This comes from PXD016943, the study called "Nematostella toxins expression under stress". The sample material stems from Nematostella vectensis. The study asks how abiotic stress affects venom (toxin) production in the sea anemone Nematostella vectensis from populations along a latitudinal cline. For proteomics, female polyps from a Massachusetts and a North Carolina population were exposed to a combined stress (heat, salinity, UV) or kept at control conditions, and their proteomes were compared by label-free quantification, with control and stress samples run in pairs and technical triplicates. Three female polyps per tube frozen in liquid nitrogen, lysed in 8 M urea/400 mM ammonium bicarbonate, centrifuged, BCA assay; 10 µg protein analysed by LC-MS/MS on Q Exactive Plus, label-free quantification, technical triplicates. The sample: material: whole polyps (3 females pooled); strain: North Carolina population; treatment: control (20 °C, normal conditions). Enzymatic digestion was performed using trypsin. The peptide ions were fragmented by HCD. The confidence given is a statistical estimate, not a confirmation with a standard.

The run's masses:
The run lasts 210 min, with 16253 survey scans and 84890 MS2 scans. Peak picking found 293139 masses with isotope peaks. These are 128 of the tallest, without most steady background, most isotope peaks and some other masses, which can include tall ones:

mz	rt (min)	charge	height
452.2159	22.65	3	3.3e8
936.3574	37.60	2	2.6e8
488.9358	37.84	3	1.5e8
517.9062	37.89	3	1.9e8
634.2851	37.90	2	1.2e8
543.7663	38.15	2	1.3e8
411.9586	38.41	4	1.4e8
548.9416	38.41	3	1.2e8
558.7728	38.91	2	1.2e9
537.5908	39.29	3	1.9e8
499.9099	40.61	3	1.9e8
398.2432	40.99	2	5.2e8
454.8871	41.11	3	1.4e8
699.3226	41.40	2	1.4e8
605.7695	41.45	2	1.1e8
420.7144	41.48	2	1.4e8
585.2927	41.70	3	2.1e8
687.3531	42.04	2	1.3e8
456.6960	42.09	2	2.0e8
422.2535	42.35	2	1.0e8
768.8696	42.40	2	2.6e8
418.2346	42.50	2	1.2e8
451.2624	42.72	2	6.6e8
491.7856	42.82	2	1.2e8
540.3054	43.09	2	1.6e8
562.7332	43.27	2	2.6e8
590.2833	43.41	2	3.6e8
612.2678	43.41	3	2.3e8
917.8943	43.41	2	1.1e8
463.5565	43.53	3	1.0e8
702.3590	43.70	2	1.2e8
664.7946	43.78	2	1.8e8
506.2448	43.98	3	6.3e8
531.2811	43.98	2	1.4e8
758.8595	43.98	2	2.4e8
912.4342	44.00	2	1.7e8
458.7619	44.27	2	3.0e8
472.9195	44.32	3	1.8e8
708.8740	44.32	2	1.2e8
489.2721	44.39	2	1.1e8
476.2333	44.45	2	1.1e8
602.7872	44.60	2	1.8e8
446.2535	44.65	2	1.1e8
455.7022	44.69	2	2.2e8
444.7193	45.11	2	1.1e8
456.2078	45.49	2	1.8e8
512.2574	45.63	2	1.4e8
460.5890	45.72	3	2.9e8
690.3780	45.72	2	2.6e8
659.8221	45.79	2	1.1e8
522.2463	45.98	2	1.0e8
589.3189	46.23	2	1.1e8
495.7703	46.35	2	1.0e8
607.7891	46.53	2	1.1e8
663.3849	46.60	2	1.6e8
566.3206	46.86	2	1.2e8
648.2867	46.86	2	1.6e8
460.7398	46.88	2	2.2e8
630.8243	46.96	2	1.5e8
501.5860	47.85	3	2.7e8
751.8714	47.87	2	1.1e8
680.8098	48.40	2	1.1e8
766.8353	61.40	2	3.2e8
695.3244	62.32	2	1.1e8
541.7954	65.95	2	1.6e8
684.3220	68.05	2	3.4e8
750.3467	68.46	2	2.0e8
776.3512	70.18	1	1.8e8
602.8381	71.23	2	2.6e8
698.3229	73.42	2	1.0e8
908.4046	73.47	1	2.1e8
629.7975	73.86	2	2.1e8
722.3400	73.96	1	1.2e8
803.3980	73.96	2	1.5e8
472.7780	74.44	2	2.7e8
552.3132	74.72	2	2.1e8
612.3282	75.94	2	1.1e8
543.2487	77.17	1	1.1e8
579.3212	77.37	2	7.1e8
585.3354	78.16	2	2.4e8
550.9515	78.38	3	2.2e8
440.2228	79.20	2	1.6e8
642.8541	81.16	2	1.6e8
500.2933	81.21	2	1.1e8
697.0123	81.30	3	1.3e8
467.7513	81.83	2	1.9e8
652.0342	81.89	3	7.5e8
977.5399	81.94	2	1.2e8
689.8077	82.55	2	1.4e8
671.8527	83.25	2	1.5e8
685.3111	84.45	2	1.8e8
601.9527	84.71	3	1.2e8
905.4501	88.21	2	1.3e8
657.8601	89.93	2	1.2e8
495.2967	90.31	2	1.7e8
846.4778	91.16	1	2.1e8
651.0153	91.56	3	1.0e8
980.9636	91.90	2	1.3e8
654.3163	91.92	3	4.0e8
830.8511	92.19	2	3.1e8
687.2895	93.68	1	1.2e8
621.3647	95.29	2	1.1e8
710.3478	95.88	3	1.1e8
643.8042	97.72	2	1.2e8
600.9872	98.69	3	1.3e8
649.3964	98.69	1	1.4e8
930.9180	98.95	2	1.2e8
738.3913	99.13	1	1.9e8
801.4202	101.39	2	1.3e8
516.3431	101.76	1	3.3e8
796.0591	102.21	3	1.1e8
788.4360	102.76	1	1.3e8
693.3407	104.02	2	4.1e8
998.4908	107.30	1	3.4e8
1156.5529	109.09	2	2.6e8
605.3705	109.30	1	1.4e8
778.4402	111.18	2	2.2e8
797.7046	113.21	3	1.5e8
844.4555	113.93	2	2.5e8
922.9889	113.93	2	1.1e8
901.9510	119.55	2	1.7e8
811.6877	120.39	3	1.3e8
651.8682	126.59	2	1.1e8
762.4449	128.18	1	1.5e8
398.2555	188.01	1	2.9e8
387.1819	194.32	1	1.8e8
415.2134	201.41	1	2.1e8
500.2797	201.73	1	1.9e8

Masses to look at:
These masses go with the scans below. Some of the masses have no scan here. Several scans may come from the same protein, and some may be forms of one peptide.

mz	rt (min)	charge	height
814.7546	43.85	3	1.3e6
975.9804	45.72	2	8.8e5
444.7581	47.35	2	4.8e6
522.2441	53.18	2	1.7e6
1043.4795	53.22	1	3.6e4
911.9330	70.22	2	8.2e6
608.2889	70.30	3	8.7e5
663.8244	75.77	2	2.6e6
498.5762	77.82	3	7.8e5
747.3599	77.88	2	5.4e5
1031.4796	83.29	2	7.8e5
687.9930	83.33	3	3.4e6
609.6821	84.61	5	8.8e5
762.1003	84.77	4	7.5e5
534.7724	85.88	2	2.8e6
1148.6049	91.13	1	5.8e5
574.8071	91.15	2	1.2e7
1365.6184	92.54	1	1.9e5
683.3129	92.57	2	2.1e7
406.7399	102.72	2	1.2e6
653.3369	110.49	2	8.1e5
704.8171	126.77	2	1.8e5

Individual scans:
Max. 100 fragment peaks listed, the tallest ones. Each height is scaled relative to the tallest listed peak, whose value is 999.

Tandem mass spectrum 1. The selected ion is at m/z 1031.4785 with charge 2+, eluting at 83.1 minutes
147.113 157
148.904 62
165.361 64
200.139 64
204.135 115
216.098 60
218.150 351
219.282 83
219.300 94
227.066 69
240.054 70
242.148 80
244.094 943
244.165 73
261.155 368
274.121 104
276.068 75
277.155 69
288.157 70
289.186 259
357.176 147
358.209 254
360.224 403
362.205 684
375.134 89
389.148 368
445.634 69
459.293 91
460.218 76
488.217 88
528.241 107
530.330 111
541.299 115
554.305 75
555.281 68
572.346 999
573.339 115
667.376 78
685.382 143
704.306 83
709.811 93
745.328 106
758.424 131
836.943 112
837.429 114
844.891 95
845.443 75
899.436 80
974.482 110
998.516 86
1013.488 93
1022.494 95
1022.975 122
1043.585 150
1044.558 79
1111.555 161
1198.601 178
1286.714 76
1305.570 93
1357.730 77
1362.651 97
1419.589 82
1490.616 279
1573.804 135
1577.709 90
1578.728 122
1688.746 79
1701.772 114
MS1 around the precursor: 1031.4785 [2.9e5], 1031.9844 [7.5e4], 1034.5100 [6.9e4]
Best match: DQIQSEYSHESWPITGGK (90%)
From: Lethal giant larvae homologue 2 domain-containing protein (NEMVEDRAFT_v1g85009, A7RKR7)
Fragment ions: 147.113: y1, 204.135: y2, 261.155: y3, 362.205: y4, 572.346: y6, 758.424: y7, 845.443: y8, 974.482: y9, 1111.555: y10, 1198.601: y11, 1577.709: y14, 244.094: b2, 357.176: b3, 1490.616: b12, 1688.746: y15-NH3, 844.891: y15-NH3^2, 227.066: b2-NH3, 216.098: a2, 1022.494: p-H2O^2, 1022.975: p-NH3^2, 242.148: int(QI)
Probably mixed in: IC[Carbamidomethyl]DVSEADKADVDIAVAAAK (2+), giving 218.150: y2, 274.121: b2, 289.186: y3, 360.224: y4, 389.148: b3, 459.293: y5, 488.217: b4, 530.330: y6, 1357.730: y14, 1573.804: y16

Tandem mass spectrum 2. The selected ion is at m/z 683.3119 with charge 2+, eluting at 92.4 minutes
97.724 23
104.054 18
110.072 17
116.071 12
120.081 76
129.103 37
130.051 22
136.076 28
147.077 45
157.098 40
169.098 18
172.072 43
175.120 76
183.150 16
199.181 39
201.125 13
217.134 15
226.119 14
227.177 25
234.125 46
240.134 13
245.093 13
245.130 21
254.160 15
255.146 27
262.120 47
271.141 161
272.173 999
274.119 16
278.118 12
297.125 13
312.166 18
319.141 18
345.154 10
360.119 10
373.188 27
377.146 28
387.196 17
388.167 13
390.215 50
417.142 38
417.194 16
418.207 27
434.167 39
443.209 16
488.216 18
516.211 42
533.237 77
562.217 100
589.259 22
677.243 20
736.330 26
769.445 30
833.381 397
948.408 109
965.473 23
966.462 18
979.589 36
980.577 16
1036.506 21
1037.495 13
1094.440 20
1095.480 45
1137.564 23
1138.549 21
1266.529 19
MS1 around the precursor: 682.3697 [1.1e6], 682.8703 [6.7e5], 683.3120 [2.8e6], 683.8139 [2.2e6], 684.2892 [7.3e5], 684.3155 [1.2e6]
Best match: VGNFDPFSDDPR (99%)
From: Lethal giant larvae homologue 2 domain-containing protein (NEMVEDRAFT_v1g85009, A7RKR7)
Fragment ions: 175.120: y1, 272.173: y2, 387.196: y3, 589.259: y5, 736.330: y6, 833.381: y7, 417.194: y7^2, 948.408: y8, 1095.480: y9, 157.098: b2, 271.141: b3, 418.207: b4, 533.237: b5, 1094.440: b10, 254.160: y2-H2O, 255.146: y2-NH3, 516.211: b5-NH3, 129.103: a2, 390.215: a4, 172.072: int(GN), 217.134: int(PF-CO), 234.125: int(NF-CO), 245.130: int(PF), 262.120: int(NF), 319.141: int(GNF), 377.146: int(NFD), 434.167: int(GNFD), 562.217: int(PFSDD), 120.081: F immonium

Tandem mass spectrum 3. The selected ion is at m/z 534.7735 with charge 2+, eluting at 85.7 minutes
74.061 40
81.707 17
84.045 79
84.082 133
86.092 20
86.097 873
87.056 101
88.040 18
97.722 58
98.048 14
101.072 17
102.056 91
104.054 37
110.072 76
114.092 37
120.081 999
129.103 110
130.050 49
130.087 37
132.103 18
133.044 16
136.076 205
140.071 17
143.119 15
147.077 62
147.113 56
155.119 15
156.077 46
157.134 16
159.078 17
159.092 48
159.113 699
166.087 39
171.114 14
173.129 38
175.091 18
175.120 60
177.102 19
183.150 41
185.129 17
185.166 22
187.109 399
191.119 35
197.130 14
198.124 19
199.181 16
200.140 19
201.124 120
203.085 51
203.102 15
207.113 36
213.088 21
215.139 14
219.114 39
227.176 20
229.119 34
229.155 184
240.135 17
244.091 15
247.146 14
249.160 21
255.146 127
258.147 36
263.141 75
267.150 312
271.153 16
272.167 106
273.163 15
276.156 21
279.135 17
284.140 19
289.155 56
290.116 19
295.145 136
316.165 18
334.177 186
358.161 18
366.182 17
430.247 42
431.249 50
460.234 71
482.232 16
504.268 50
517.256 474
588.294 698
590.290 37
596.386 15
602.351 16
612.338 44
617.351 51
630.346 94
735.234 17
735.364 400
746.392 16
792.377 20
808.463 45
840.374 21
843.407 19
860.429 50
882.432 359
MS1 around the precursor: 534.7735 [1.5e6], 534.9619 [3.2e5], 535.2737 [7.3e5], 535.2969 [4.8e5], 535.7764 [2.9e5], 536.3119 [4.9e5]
Best match: SVFFAGGMPR (99%)
From: Lethal giant larvae homologue 2 domain-containing protein (NEMVEDRAFT_v1g85009, A7RKR7)
Fragment ions: 175.120: y1, 460.234: y4, 517.256: y5, 588.294: y6, 735.364: y7, 882.432: y8, 187.109: b2, 334.177: b3, 255.146: y2-NH3, 316.165: b3-H2O, 159.113: a2, 191.119: int(FA-CO), 219.114: int(FA), 247.146: int(VF), 267.150: int(FF-CO), 295.145: int(FF), 366.182: int(FFA), 104.054: M immonium, 120.081: F immonium

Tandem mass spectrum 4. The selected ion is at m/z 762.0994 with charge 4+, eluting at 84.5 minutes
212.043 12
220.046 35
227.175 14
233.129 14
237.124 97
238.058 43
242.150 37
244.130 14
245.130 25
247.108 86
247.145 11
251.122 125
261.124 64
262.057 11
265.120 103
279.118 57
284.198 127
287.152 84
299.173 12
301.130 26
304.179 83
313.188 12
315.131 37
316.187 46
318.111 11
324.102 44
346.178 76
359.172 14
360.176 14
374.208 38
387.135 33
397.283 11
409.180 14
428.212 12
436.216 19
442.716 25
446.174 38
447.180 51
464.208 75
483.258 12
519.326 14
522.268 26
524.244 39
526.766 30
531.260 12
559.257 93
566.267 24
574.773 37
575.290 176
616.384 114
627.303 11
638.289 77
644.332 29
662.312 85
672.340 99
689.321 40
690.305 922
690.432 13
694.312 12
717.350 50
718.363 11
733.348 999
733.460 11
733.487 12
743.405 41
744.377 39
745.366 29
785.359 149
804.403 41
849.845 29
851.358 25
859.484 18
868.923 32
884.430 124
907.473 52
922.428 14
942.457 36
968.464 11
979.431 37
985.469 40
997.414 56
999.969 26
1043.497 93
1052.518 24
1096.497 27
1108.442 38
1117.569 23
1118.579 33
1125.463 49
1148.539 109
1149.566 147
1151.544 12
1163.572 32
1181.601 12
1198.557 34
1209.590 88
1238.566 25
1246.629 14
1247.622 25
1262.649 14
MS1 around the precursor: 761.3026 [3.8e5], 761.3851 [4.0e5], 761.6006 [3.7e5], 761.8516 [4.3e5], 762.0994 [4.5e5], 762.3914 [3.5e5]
Best match: MFISDHEGHDNGTQEVEEEGWPPFKK via the M+2 peak (70%)
From: Lethal giant larvae homologue 2 domain-containing protein (NEMVEDRAFT_v1g85009, A7RKR7), if the peptide is right
Fragment ions: 519.326: y4, 616.384: y5, 859.484: y7, 1117.569: y9, 1246.629: y10, 922.428: y24^3, 279.118: b2, 849.845: b15^2, 251.122: a2, 1118.579: y9 iso1, 1247.622: y10 iso1

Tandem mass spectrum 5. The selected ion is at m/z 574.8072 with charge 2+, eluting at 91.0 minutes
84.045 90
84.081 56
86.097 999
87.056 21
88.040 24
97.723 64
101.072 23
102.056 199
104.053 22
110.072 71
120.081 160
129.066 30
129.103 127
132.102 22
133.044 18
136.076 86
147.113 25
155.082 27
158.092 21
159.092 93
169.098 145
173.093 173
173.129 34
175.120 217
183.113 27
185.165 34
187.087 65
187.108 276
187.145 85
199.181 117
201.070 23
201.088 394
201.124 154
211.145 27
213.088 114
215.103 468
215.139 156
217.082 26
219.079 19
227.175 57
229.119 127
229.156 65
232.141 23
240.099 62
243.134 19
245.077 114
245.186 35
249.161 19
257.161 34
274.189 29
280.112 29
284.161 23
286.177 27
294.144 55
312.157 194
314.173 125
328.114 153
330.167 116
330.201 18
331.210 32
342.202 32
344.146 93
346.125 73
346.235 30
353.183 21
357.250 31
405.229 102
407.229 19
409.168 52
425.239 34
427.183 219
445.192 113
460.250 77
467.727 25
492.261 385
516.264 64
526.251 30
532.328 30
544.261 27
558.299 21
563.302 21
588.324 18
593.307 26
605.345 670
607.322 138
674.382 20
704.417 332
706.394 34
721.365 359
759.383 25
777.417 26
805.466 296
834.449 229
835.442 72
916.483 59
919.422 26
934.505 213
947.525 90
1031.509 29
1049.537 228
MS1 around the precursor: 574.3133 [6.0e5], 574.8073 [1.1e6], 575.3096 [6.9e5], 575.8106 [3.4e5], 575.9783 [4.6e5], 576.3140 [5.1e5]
Best match: VDETVLSMVR (99%)
From: Lethal giant larvae homologue 2 domain-containing protein (NEMVEDRAFT_v1g85009, A7RKR7)
Fragment ions: 175.120: y1, 274.189: y2, 405.229: y3, 492.261: y4, 605.345: y5, 704.417: y6, 805.466: y7, 934.505: y8, 1049.537: y9, 215.103: b2, 344.146: b3, 445.192: b4, 544.261: b5, 158.092: y1-NH3, 257.161: y2-NH3, 588.324: y5-NH3, 516.264: y9-H2O^2, 427.183: b4-H2O, 526.251: b5-H2O, 187.108: a2, 173.129: int(TV-CO), 183.113: int(TV-H2O), 201.070: int(SM-H2O), 201.124: int(TV), 217.082: int(DE-CO), 219.079: int(SM), 245.077: int(DE), 312.157: int(ETV-H2O), 328.114: int(DET-H2O), 330.167: int(ETV), 346.125: int(DET), 84.045: E-H2O immonium, 86.097: L/I immonium, 88.040: D immonium, 102.056: E immonium, 104.053: M immonium

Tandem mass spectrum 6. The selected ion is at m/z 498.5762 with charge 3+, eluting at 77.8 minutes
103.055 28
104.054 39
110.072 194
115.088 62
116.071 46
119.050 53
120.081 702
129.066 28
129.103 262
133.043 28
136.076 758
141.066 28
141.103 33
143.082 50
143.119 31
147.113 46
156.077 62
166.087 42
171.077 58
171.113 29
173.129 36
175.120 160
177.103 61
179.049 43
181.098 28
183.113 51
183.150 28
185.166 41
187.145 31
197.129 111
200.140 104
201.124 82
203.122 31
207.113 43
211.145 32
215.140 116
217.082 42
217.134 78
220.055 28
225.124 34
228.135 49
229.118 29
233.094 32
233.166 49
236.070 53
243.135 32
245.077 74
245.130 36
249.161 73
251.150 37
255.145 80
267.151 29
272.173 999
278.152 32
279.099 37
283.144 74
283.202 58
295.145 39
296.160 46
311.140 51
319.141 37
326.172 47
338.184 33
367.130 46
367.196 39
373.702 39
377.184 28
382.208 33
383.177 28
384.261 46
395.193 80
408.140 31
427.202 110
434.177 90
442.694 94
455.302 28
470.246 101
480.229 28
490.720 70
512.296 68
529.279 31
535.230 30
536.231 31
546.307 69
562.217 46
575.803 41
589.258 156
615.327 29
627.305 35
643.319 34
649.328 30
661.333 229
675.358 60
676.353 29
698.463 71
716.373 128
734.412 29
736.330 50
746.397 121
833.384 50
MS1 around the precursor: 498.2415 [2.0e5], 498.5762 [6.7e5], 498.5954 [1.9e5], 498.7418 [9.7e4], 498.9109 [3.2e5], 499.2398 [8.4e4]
Relative to scan 2, this peptide measures about 128.10 Da heavier. Recurring here: scan 2's y1, y2, y5, y6 and y7. Moved by the same mass: scan 2's b4 to 546.307 (b5 here), b5 to 661.333 (b6 here).
Best match: KVGNFDPFSDDPR (99%)
From: Lethal giant larvae homologue 2 domain-containing protein (NEMVEDRAFT_v1g85009, A7RKR7)
Fragment ions: 175.120: y1, 272.173: y2, 589.258: y5, 736.330: y6, 833.384: y7, 546.307: b5, 661.333: b6, 255.145: y2-NH3, 211.145: b2-NH3, 382.208: b4-NH3, 529.279: b5-NH3, 643.319: b6-H2O, 319.141: int(GNF), 562.217: int(PFSDD), 120.081: F immonium

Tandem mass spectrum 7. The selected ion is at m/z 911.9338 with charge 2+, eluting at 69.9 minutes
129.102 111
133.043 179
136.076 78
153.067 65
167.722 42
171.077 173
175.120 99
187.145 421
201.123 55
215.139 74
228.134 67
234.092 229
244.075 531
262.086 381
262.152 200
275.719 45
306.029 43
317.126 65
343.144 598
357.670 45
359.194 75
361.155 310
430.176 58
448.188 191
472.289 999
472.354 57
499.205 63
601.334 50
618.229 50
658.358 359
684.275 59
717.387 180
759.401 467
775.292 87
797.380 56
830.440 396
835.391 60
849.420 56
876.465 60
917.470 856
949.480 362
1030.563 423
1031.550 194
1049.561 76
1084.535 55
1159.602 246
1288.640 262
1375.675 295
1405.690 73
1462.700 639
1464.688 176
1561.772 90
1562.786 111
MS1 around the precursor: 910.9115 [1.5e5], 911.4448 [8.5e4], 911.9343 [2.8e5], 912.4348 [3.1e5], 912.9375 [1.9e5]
Best match: C[Carbamidomethyl]TVSSEELSATGEPISR (99%)
From: Lethal giant larvae homologue 2 domain-containing protein (NEMVEDRAFT_v1g85009, A7RKR7)
Fragment ions: 175.120: y1, 262.152: y2, 472.289: y4, 601.334: y5, 658.358: y6, 759.401: y7, 830.440: y8, 917.470: y9, 1030.563: y10, 1159.602: y11, 1288.640: y12, 1375.675: y13, 1462.700: y14, 1561.772: y15, 262.086: b2, 361.155: b3, 448.188: b4, 244.075: b2-H2O, 343.144: b3-H2O, 430.176: b4-H2O, 775.292: b7-H2O, 133.043: a1, 234.092: a2, 201.123: int(TV), 1562.786: y15 iso1

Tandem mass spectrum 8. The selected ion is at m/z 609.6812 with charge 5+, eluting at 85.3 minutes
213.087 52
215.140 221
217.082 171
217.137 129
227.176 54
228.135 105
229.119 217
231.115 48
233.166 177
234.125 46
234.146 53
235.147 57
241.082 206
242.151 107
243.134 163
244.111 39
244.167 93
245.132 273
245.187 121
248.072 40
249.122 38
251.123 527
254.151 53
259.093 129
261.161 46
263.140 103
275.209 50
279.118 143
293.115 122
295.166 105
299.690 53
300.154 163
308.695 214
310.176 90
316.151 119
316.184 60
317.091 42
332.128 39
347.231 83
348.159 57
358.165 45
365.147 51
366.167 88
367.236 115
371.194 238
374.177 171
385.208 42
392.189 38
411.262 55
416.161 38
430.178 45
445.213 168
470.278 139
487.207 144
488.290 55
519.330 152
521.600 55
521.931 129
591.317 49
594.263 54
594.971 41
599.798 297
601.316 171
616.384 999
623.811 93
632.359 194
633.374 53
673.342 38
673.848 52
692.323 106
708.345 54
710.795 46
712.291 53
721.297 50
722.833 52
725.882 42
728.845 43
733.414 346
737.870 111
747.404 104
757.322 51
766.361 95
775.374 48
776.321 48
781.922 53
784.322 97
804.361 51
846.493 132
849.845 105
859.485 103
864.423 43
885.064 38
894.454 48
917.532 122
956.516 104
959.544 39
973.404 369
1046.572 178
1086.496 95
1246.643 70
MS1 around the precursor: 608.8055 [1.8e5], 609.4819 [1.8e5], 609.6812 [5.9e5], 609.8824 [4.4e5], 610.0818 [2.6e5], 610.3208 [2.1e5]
Best match: MFISDHEGHDNGTQEVEEEGWPPFKK via the M+1 peak (90%)
From: Lethal giant larvae homologue 2 domain-containing protein (NEMVEDRAFT_v1g85009, A7RKR7)
Fragment ions: 275.209: y2, 519.330: y4, 616.384: y5, 308.695: y5^2, 859.485: y7, 623.811: y10^2, 673.342: y11^2, 737.870: y12^2, 279.118: b2, 594.263: b5, 366.167: b6^2, 721.297: b13^2, 849.845: b15^2, 712.291: b13-H2O^2, 776.321: b14-H2O^2, 251.123: a2, 316.151: int(ISD), 358.165: int(EVE), 470.278: int(PPFK), 487.207: int(EVEE), 673.848: y11^2 iso1

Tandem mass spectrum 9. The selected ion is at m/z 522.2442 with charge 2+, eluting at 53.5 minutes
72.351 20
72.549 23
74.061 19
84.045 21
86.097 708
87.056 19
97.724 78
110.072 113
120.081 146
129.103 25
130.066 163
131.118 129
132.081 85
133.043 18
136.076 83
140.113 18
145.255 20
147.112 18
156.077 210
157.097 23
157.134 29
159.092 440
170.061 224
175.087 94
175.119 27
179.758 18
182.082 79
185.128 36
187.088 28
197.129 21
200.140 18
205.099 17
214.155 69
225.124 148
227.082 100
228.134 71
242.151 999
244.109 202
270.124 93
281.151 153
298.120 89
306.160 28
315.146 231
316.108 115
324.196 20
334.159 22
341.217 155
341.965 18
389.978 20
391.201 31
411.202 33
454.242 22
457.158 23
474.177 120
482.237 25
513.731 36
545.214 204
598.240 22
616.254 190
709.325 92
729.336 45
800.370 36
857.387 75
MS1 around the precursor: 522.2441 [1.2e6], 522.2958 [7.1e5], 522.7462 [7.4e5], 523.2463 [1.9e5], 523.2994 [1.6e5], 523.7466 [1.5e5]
Best match: WGALAAGTC[Carbamidomethyl]H (99%)
From: Lethal giant larvae homologue 2 domain-containing protein (NEMVEDRAFT_v1g85009, A7RKR7)
Fragment ions: 156.077: y1, 316.108: y2, 474.177: y4, 545.214: y5, 616.254: y6, 729.336: y7, 800.370: y8, 857.387: y9, 244.109: b2, 315.146: b3, 598.240: y6-H2O, 513.731: p-NH3^2, 157.134: int(AL-CO), 185.128: int(AL), 242.151: int(GAL), 74.061: T immonium, 86.097: L/I immonium, 110.072: H immonium, 133.043: C(cam) immonium, 159.092: W immonium

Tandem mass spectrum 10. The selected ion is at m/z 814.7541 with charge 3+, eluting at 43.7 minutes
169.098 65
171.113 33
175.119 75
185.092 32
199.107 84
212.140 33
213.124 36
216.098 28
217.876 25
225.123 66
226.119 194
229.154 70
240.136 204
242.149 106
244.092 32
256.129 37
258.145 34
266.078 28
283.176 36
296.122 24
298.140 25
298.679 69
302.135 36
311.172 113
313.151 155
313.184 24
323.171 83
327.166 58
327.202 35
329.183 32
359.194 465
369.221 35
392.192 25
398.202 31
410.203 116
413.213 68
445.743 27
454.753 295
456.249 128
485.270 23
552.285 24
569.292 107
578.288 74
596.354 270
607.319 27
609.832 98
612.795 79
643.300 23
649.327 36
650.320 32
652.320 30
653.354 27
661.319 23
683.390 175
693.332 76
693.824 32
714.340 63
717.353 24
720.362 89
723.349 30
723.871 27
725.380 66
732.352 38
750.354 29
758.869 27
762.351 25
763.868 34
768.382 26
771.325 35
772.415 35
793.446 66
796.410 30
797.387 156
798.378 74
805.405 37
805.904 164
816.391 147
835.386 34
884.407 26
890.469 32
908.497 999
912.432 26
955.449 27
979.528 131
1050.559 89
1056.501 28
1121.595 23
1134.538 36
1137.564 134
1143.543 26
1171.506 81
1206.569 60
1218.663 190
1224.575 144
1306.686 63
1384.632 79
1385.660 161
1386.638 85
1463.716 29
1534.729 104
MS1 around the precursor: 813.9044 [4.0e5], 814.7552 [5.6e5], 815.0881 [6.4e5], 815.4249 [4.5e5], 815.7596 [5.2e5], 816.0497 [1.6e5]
Best match: KEGEAGAATPPQSPAAAPQSPPVQR (99%)
From: Lethal giant larvae homologue 2 domain-containing protein (NEMVEDRAFT_v1g85009, A7RKR7)
Fragment ions: 175.119: y1, 596.354: y5, 298.679: y5^2, 683.390: y6, 908.497: y8, 454.753: y8^2, 979.528: y9, 1050.559: y10, 1121.595: y11, 1218.663: y12, 609.832: y12^2, 653.354: y13^2, 258.145: b2, 643.300: b7, 714.340: b8, 912.432: b10, 1137.564: b12, 1224.575: b13, 612.795: b13^2, 661.319: b14^2, 1463.716: b16, 732.352: b16^2, 1534.729: b17, 816.391: b18^2, 793.446: y7-H2O, 890.469: y8-H2O, 445.743: y8-H2O^2, 805.904: y16-NH3^2, 240.136: b2-H2O, 298.140: b3-NH3, 313.151: b7-H2O^2, 797.387: b9-H2O, 798.378: b9-NH3, 1206.569: b13-H2O, 652.320: b14-H2O^2, 723.349: b16-H2O^2, 758.869: b17-H2O^2, 169.098: int(PA), 171.113: int(TP-CO), 185.092: int(SP), 199.107: int(TP), 216.098: int(QS), 226.119: int(PQ), 256.129: int(SPA), 311.172: int(PAAA), 323.171: int(PPQ), 327.166: int(SPAA), 410.203: int(PPQS), 578.288: int(PPQSPA)

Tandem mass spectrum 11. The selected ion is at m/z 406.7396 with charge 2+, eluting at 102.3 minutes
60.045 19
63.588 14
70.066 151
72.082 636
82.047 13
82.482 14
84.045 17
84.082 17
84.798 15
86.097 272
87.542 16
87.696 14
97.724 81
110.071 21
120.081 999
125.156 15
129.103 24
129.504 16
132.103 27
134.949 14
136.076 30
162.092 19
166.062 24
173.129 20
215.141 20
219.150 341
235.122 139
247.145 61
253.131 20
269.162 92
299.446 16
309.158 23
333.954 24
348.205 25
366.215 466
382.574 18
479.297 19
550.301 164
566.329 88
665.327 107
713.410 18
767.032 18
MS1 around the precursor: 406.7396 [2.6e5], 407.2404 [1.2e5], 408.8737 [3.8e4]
Best match: VFSLPHL (99%)
From: Lethal giant larvae homologue 2 domain-containing protein (NEMVEDRAFT_v1g85009, A7RKR7)
Fragment ions: 132.103: y1, 269.162: y2, 366.215: y3, 479.297: y4, 566.329: y5, 247.145: b2, 348.205: y3-H2O, 219.150: a2, 235.122: int(PH), 60.045: S immonium, 70.066: P immonium, 72.082: V immonium, 86.097: L/I immonium, 110.071: H immonium, 120.081: F immonium

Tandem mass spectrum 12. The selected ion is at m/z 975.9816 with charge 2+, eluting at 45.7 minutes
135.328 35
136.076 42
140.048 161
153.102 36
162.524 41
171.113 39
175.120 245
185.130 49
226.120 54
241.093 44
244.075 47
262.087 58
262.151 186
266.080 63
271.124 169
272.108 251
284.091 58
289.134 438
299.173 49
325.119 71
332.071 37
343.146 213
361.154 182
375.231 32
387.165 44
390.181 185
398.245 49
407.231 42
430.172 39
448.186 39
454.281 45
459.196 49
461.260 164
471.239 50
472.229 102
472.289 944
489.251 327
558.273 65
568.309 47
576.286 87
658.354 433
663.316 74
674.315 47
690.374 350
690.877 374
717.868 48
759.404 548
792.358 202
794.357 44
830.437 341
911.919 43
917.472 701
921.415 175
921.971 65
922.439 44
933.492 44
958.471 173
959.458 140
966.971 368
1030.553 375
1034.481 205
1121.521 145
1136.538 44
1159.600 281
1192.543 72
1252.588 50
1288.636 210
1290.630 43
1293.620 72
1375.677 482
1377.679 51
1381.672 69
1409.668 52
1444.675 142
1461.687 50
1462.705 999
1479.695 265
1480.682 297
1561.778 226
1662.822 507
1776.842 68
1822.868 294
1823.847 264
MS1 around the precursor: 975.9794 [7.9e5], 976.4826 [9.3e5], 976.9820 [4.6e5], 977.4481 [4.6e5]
Compared with scan 7, this peptide measures about 128.10 Da heavier. The peaks in common include scan 7's y8, y9, y10, y11, y12, y13, y14 and y15. Shifted by that mass: scan 7's b2 to 390.181 (b3 here), b3 to 489.251 (b4 here), b4 to 576.286 (b5 here).
Best match: KC[Carbamidomethyl]TVSSEELSATGEPISR (99%)
From: Lethal giant larvae homologue 2 domain-containing protein (NEMVEDRAFT_v1g85009, A7RKR7)
Fragment ions: 175.120: y1, 262.151: y2, 375.231: y3, 472.289: y4, 658.354: y6, 759.404: y7, 830.437: y8, 917.472: y9, 1030.553: y10, 1159.600: y11, 1288.636: y12, 1375.677: y13, 1462.705: y14, 1561.778: y15, 1662.822: y16, 1822.868: y17, 911.919: y17^2, 289.134: b2, 390.181: b3, 489.251: b4, 576.286: b5, 663.316: b6, 792.358: b7, 1034.481: b9, 1121.521: b10, 1192.543: b11, 1293.620: b12, 1776.842: b17, 454.281: y4-H2O, 271.124: b2-H2O, 272.108: b2-NH3, 471.239: b4-H2O, 472.229: b4-NH3, 558.273: b5-H2O, 966.971: p-H2O^2, 244.075: int(C[Carbamidomethyl]T-H2O), 262.087: int(C[Carbamidomethyl]T), 343.146: int(C[Carbamidomethyl]TV-H2O), 361.154: int(C[Carbamidomethyl]TV), 448.186: int(C[Carbamidomethyl]TVS)

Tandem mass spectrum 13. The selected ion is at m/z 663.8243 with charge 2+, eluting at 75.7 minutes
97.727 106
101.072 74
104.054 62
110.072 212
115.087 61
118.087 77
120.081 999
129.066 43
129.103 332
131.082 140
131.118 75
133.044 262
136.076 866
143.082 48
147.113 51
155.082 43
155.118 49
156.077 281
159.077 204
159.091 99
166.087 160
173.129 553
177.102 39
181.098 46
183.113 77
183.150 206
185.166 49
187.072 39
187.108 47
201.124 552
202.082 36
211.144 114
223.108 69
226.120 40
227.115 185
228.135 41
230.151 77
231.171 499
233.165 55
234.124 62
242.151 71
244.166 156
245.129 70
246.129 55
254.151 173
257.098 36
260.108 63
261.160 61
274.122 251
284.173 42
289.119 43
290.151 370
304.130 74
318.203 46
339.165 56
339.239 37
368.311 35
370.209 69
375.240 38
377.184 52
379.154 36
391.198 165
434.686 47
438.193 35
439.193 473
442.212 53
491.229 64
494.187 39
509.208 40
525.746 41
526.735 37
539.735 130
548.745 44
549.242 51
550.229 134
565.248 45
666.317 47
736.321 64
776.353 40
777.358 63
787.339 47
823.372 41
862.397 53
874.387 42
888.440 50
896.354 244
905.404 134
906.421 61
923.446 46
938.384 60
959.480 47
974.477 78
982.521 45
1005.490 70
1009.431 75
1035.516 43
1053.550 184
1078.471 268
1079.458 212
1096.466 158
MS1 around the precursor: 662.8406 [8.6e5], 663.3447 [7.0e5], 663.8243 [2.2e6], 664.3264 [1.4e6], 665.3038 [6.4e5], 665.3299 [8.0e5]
Best match: ASYGDKNC[Carbamidomethyl]ISLV (99%)
From: Lethal giant larvae homologue 2 domain-containing protein (NEMVEDRAFT_v1g85009, A7RKR7)
Fragment ions: 118.087: y1, 231.171: y2, 318.203: y3, 1005.490: y9, 159.077: b2, 379.154: b4, 494.187: b5, 736.321: b7, 896.354: b8, 1009.431: b9, 1096.466: b10, 548.745: b10^2, 304.130: b3-H2O, 1078.471: b10-H2O, 1079.458: b10-NH3, 539.735: b10-H2O^2, 131.082: a2, 133.044: C(cam) immonium, 136.076: Y immonium, 549.242: b10^2 iso1

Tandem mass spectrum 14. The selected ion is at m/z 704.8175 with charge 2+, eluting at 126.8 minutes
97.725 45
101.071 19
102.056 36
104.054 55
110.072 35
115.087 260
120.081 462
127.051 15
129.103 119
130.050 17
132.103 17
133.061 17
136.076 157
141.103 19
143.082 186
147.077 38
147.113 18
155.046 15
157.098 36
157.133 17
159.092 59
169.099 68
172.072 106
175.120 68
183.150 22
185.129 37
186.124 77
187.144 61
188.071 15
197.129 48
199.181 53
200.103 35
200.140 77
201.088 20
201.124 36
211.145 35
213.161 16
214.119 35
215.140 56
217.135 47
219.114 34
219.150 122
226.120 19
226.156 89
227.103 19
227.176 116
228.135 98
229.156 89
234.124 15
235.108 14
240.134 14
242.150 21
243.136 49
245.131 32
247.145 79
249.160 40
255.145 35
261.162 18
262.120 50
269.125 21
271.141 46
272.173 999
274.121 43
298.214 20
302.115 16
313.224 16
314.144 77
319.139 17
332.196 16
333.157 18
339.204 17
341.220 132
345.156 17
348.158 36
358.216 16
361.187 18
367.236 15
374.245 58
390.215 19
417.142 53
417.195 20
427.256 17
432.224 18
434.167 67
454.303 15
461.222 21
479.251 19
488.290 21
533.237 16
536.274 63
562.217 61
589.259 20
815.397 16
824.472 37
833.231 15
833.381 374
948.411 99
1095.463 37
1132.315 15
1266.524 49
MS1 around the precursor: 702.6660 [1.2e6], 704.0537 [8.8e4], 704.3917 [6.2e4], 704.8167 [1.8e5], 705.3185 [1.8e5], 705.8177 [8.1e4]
Relative to scan 2, the neutral mass is about 43.01 Da heavier. Recurring here: that scan's y1, y2, y5, y7, y7^2, y8 and y9. Shifted by that mass: scan 2's b2 to 200.103, b3 to 314.144, b4 to 461.222.
Best match: [Carbamyl]-VGNFDPFSDDPR (90%)
From: Lethal giant larvae homologue 2 domain-containing protein (NEMVEDRAFT_v1g85009, A7RKR7)
Fragment ions: 175.120: y1, 272.173: y2, 589.259: y5, 833.381: y7, 417.195: y7^2, 948.411: y8, 1095.463: y9, 1266.524: y11, 143.082: b1, 200.103: b2, 314.144: b3, 461.222: b4, 255.145: y2-NH3, 115.087: a1, 172.072: int(GN), 217.135: int(PF-CO), 234.124: int(NF-CO), 235.108: int(FS), 245.131: int(PF), 262.120: int(NF), 319.139: int(GNF), 434.167: int(GNFD), 562.217: int(PFSDD), 120.081: F immonium

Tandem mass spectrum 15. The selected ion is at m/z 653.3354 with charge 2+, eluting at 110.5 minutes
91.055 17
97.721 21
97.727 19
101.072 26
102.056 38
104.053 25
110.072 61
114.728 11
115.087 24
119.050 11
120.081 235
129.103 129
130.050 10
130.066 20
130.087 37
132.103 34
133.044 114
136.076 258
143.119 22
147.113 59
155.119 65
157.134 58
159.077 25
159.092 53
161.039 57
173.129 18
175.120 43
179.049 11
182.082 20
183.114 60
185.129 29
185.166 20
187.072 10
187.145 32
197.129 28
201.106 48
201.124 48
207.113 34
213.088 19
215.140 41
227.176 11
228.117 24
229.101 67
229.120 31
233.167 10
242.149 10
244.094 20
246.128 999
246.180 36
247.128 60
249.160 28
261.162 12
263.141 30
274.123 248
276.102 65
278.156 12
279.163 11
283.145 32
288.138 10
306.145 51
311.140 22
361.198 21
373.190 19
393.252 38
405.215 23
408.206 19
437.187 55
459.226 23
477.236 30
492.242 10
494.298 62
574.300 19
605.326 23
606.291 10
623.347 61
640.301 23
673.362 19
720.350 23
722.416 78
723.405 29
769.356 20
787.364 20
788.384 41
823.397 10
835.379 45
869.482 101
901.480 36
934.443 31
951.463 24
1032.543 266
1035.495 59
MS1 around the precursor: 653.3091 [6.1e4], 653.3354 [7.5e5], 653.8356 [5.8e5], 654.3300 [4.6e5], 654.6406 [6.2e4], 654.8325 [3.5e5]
Best match: C[Carbamidomethyl]IYFVETFVK (99%)
From: Lethal giant larvae homologue 2 domain-containing protein (NEMVEDRAFT_v1g85009, A7RKR7)
Fragment ions: 147.113: y1, 246.180: y2, 393.252: y3, 494.298: y4, 623.347: y5, 722.416: y6, 869.482: y7, 1032.543: y8, 274.123: b2, 437.187: b3, 129.103: y1-H2O, 130.087: y1-NH3, 605.326: y5-H2O, 133.044: a1, 246.128: a2, 201.124: int(VE-CO), 229.120: int(VE), 283.145: int(YF-CO), 311.140: int(YF), 477.236: int(FVET), 102.056: E immonium, 120.081: F immonium, 136.076: Y immonium

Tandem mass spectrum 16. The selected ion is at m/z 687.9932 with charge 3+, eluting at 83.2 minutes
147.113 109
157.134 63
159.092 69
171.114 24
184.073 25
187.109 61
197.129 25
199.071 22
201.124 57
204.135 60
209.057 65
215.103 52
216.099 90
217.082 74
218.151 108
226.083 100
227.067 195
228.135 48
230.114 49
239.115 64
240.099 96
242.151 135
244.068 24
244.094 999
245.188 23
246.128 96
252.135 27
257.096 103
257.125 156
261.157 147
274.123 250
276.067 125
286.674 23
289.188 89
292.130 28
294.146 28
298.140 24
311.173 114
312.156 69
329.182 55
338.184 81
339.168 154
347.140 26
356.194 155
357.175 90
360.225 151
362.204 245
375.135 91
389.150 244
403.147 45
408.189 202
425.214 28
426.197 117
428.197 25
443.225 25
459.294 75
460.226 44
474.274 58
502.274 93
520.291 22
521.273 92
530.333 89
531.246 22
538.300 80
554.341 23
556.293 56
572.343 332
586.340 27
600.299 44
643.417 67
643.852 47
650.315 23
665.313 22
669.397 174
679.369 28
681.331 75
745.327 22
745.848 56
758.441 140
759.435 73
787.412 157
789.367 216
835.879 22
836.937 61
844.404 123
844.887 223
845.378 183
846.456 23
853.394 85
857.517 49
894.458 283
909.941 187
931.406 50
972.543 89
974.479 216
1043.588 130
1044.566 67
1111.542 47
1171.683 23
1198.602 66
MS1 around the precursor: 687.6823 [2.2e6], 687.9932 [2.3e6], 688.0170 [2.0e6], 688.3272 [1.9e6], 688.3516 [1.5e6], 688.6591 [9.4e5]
The same neutral mass as scan 1, in a different charge state and at about the same time. The peaks in common include scan 1's b2, b3, y1, y2, y3, y4 and y6.
Best match: DQIQSEYSHESWPITGGK (99%)
From: Lethal giant larvae homologue 2 domain-containing protein (NEMVEDRAFT_v1g85009, A7RKR7)
Fragment ions: 147.113: y1, 204.135: y2, 261.157: y3, 362.204: y4, 572.343: y6, 286.674: y6^2, 681.331: y12^2, 745.848: y13^2, 789.367: y14^2, 853.394: y15^2, 909.941: y16^2, 244.094: b2, 357.175: b3, 187.109: y2-NH3, 844.887: y15-NH3^2, 226.083: b2-H2O, 227.067: b2-NH3, 339.168: b3-H2O, 216.099: a2, 329.182: a3, 199.071: int(SE-H2O), 217.082: int(SE), 242.151: int(QI), 159.092: W immonium
Probably mixed in: IC[Carbamidomethyl]DVSEADKADVDIAVAAAK (3+), giving 218.151: y2, 274.123: b2, 289.188: y3, 360.225: y4, 389.150: b3, 459.294: y5, 530.333: y6, 643.417: y7, 758.441: y8, 857.517: y9, 972.543: y10

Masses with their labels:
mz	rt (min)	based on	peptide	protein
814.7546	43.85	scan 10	KEGEAGAATPPQSPAAAPQSPPVQR	Lethal giant larvae homologue 2 domain-containing protein (A7RKR7)
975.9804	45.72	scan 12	KC[Carbamidomethyl]TVSSEELSATGEPISR	Lethal giant larvae homologue 2 domain-containing protein (A7RKR7)
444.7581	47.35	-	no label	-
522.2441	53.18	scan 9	WGALAAGTC[Carbamidomethyl]H	Lethal giant larvae homologue 2 domain-containing protein (A7RKR7)
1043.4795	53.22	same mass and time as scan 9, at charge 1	WGALAAGTC[Carbamidomethyl]H	Lethal giant larvae homologue 2 domain-containing protein (A7RKR7)
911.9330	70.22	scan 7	C[Carbamidomethyl]TVSSEELSATGEPISR	Lethal giant larvae homologue 2 domain-containing protein (A7RKR7)
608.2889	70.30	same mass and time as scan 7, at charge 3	C[Carbamidomethyl]TVSSEELSATGEPISR	Lethal giant larvae homologue 2 domain-containing protein (A7RKR7)
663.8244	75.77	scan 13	ASYGDKNC[Carbamidomethyl]ISLV	Lethal giant larvae homologue 2 domain-containing protein (A7RKR7)
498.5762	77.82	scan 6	KVGNFDPFSDDPR	Lethal giant larvae homologue 2 domain-containing protein (A7RKR7)
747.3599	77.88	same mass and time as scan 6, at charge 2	KVGNFDPFSDDPR	Lethal giant larvae homologue 2 domain-containing protein (A7RKR7)
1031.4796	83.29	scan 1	DQIQSEYSHESWPITGGK	Lethal giant larvae homologue 2 domain-containing protein (A7RKR7)
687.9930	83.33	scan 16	DQIQSEYSHESWPITGGK	Lethal giant larvae homologue 2 domain-containing protein (A7RKR7)
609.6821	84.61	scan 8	MFISDHEGHDNGTQEVEEEGWPPFKK via the M+1 peak	Lethal giant larvae homologue 2 domain-containing protein (A7RKR7)
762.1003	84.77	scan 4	MFISDHEGHDNGTQEVEEEGWPPFKK via the M+2 peak (uncertain)	Lethal giant larvae homologue 2 domain-containing protein (A7RKR7), if the peptide is right
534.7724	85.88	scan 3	SVFFAGGMPR	Lethal giant larvae homologue 2 domain-containing protein (A7RKR7)
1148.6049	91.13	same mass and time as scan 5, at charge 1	VDETVLSMVR	Lethal giant larvae homologue 2 domain-containing protein (A7RKR7)
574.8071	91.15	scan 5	VDETVLSMVR	Lethal giant larvae homologue 2 domain-containing protein (A7RKR7)
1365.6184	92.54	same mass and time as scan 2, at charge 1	VGNFDPFSDDPR	Lethal giant larvae homologue 2 domain-containing protein (A7RKR7)
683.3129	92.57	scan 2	VGNFDPFSDDPR	Lethal giant larvae homologue 2 domain-containing protein (A7RKR7)
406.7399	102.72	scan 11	VFSLPHL	Lethal giant larvae homologue 2 domain-containing protein (A7RKR7)
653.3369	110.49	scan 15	C[Carbamidomethyl]IYFVETFVK	Lethal giant larvae homologue 2 domain-containing protein (A7RKR7)
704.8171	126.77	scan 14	[Carbamyl]-VGNFDPFSDDPR	Lethal giant larvae homologue 2 domain-containing protein (A7RKR7)

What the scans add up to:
- Scans 1, 2, 3, 5, 6, 7, 8, 9, 10, 11, 12, 13, 14, 15 and 16: 13 peptides of Lethal giant larvae homologue 2 domain-containing protein (NEMVEDRAFT_v1g85009, A7RKR7). These scans cover residues 290-311, 406-423, 465-502, 598-607, 623-640, 670-694, 701-720 and 812-818 of its 920 residues. Scan 4 may belong here too.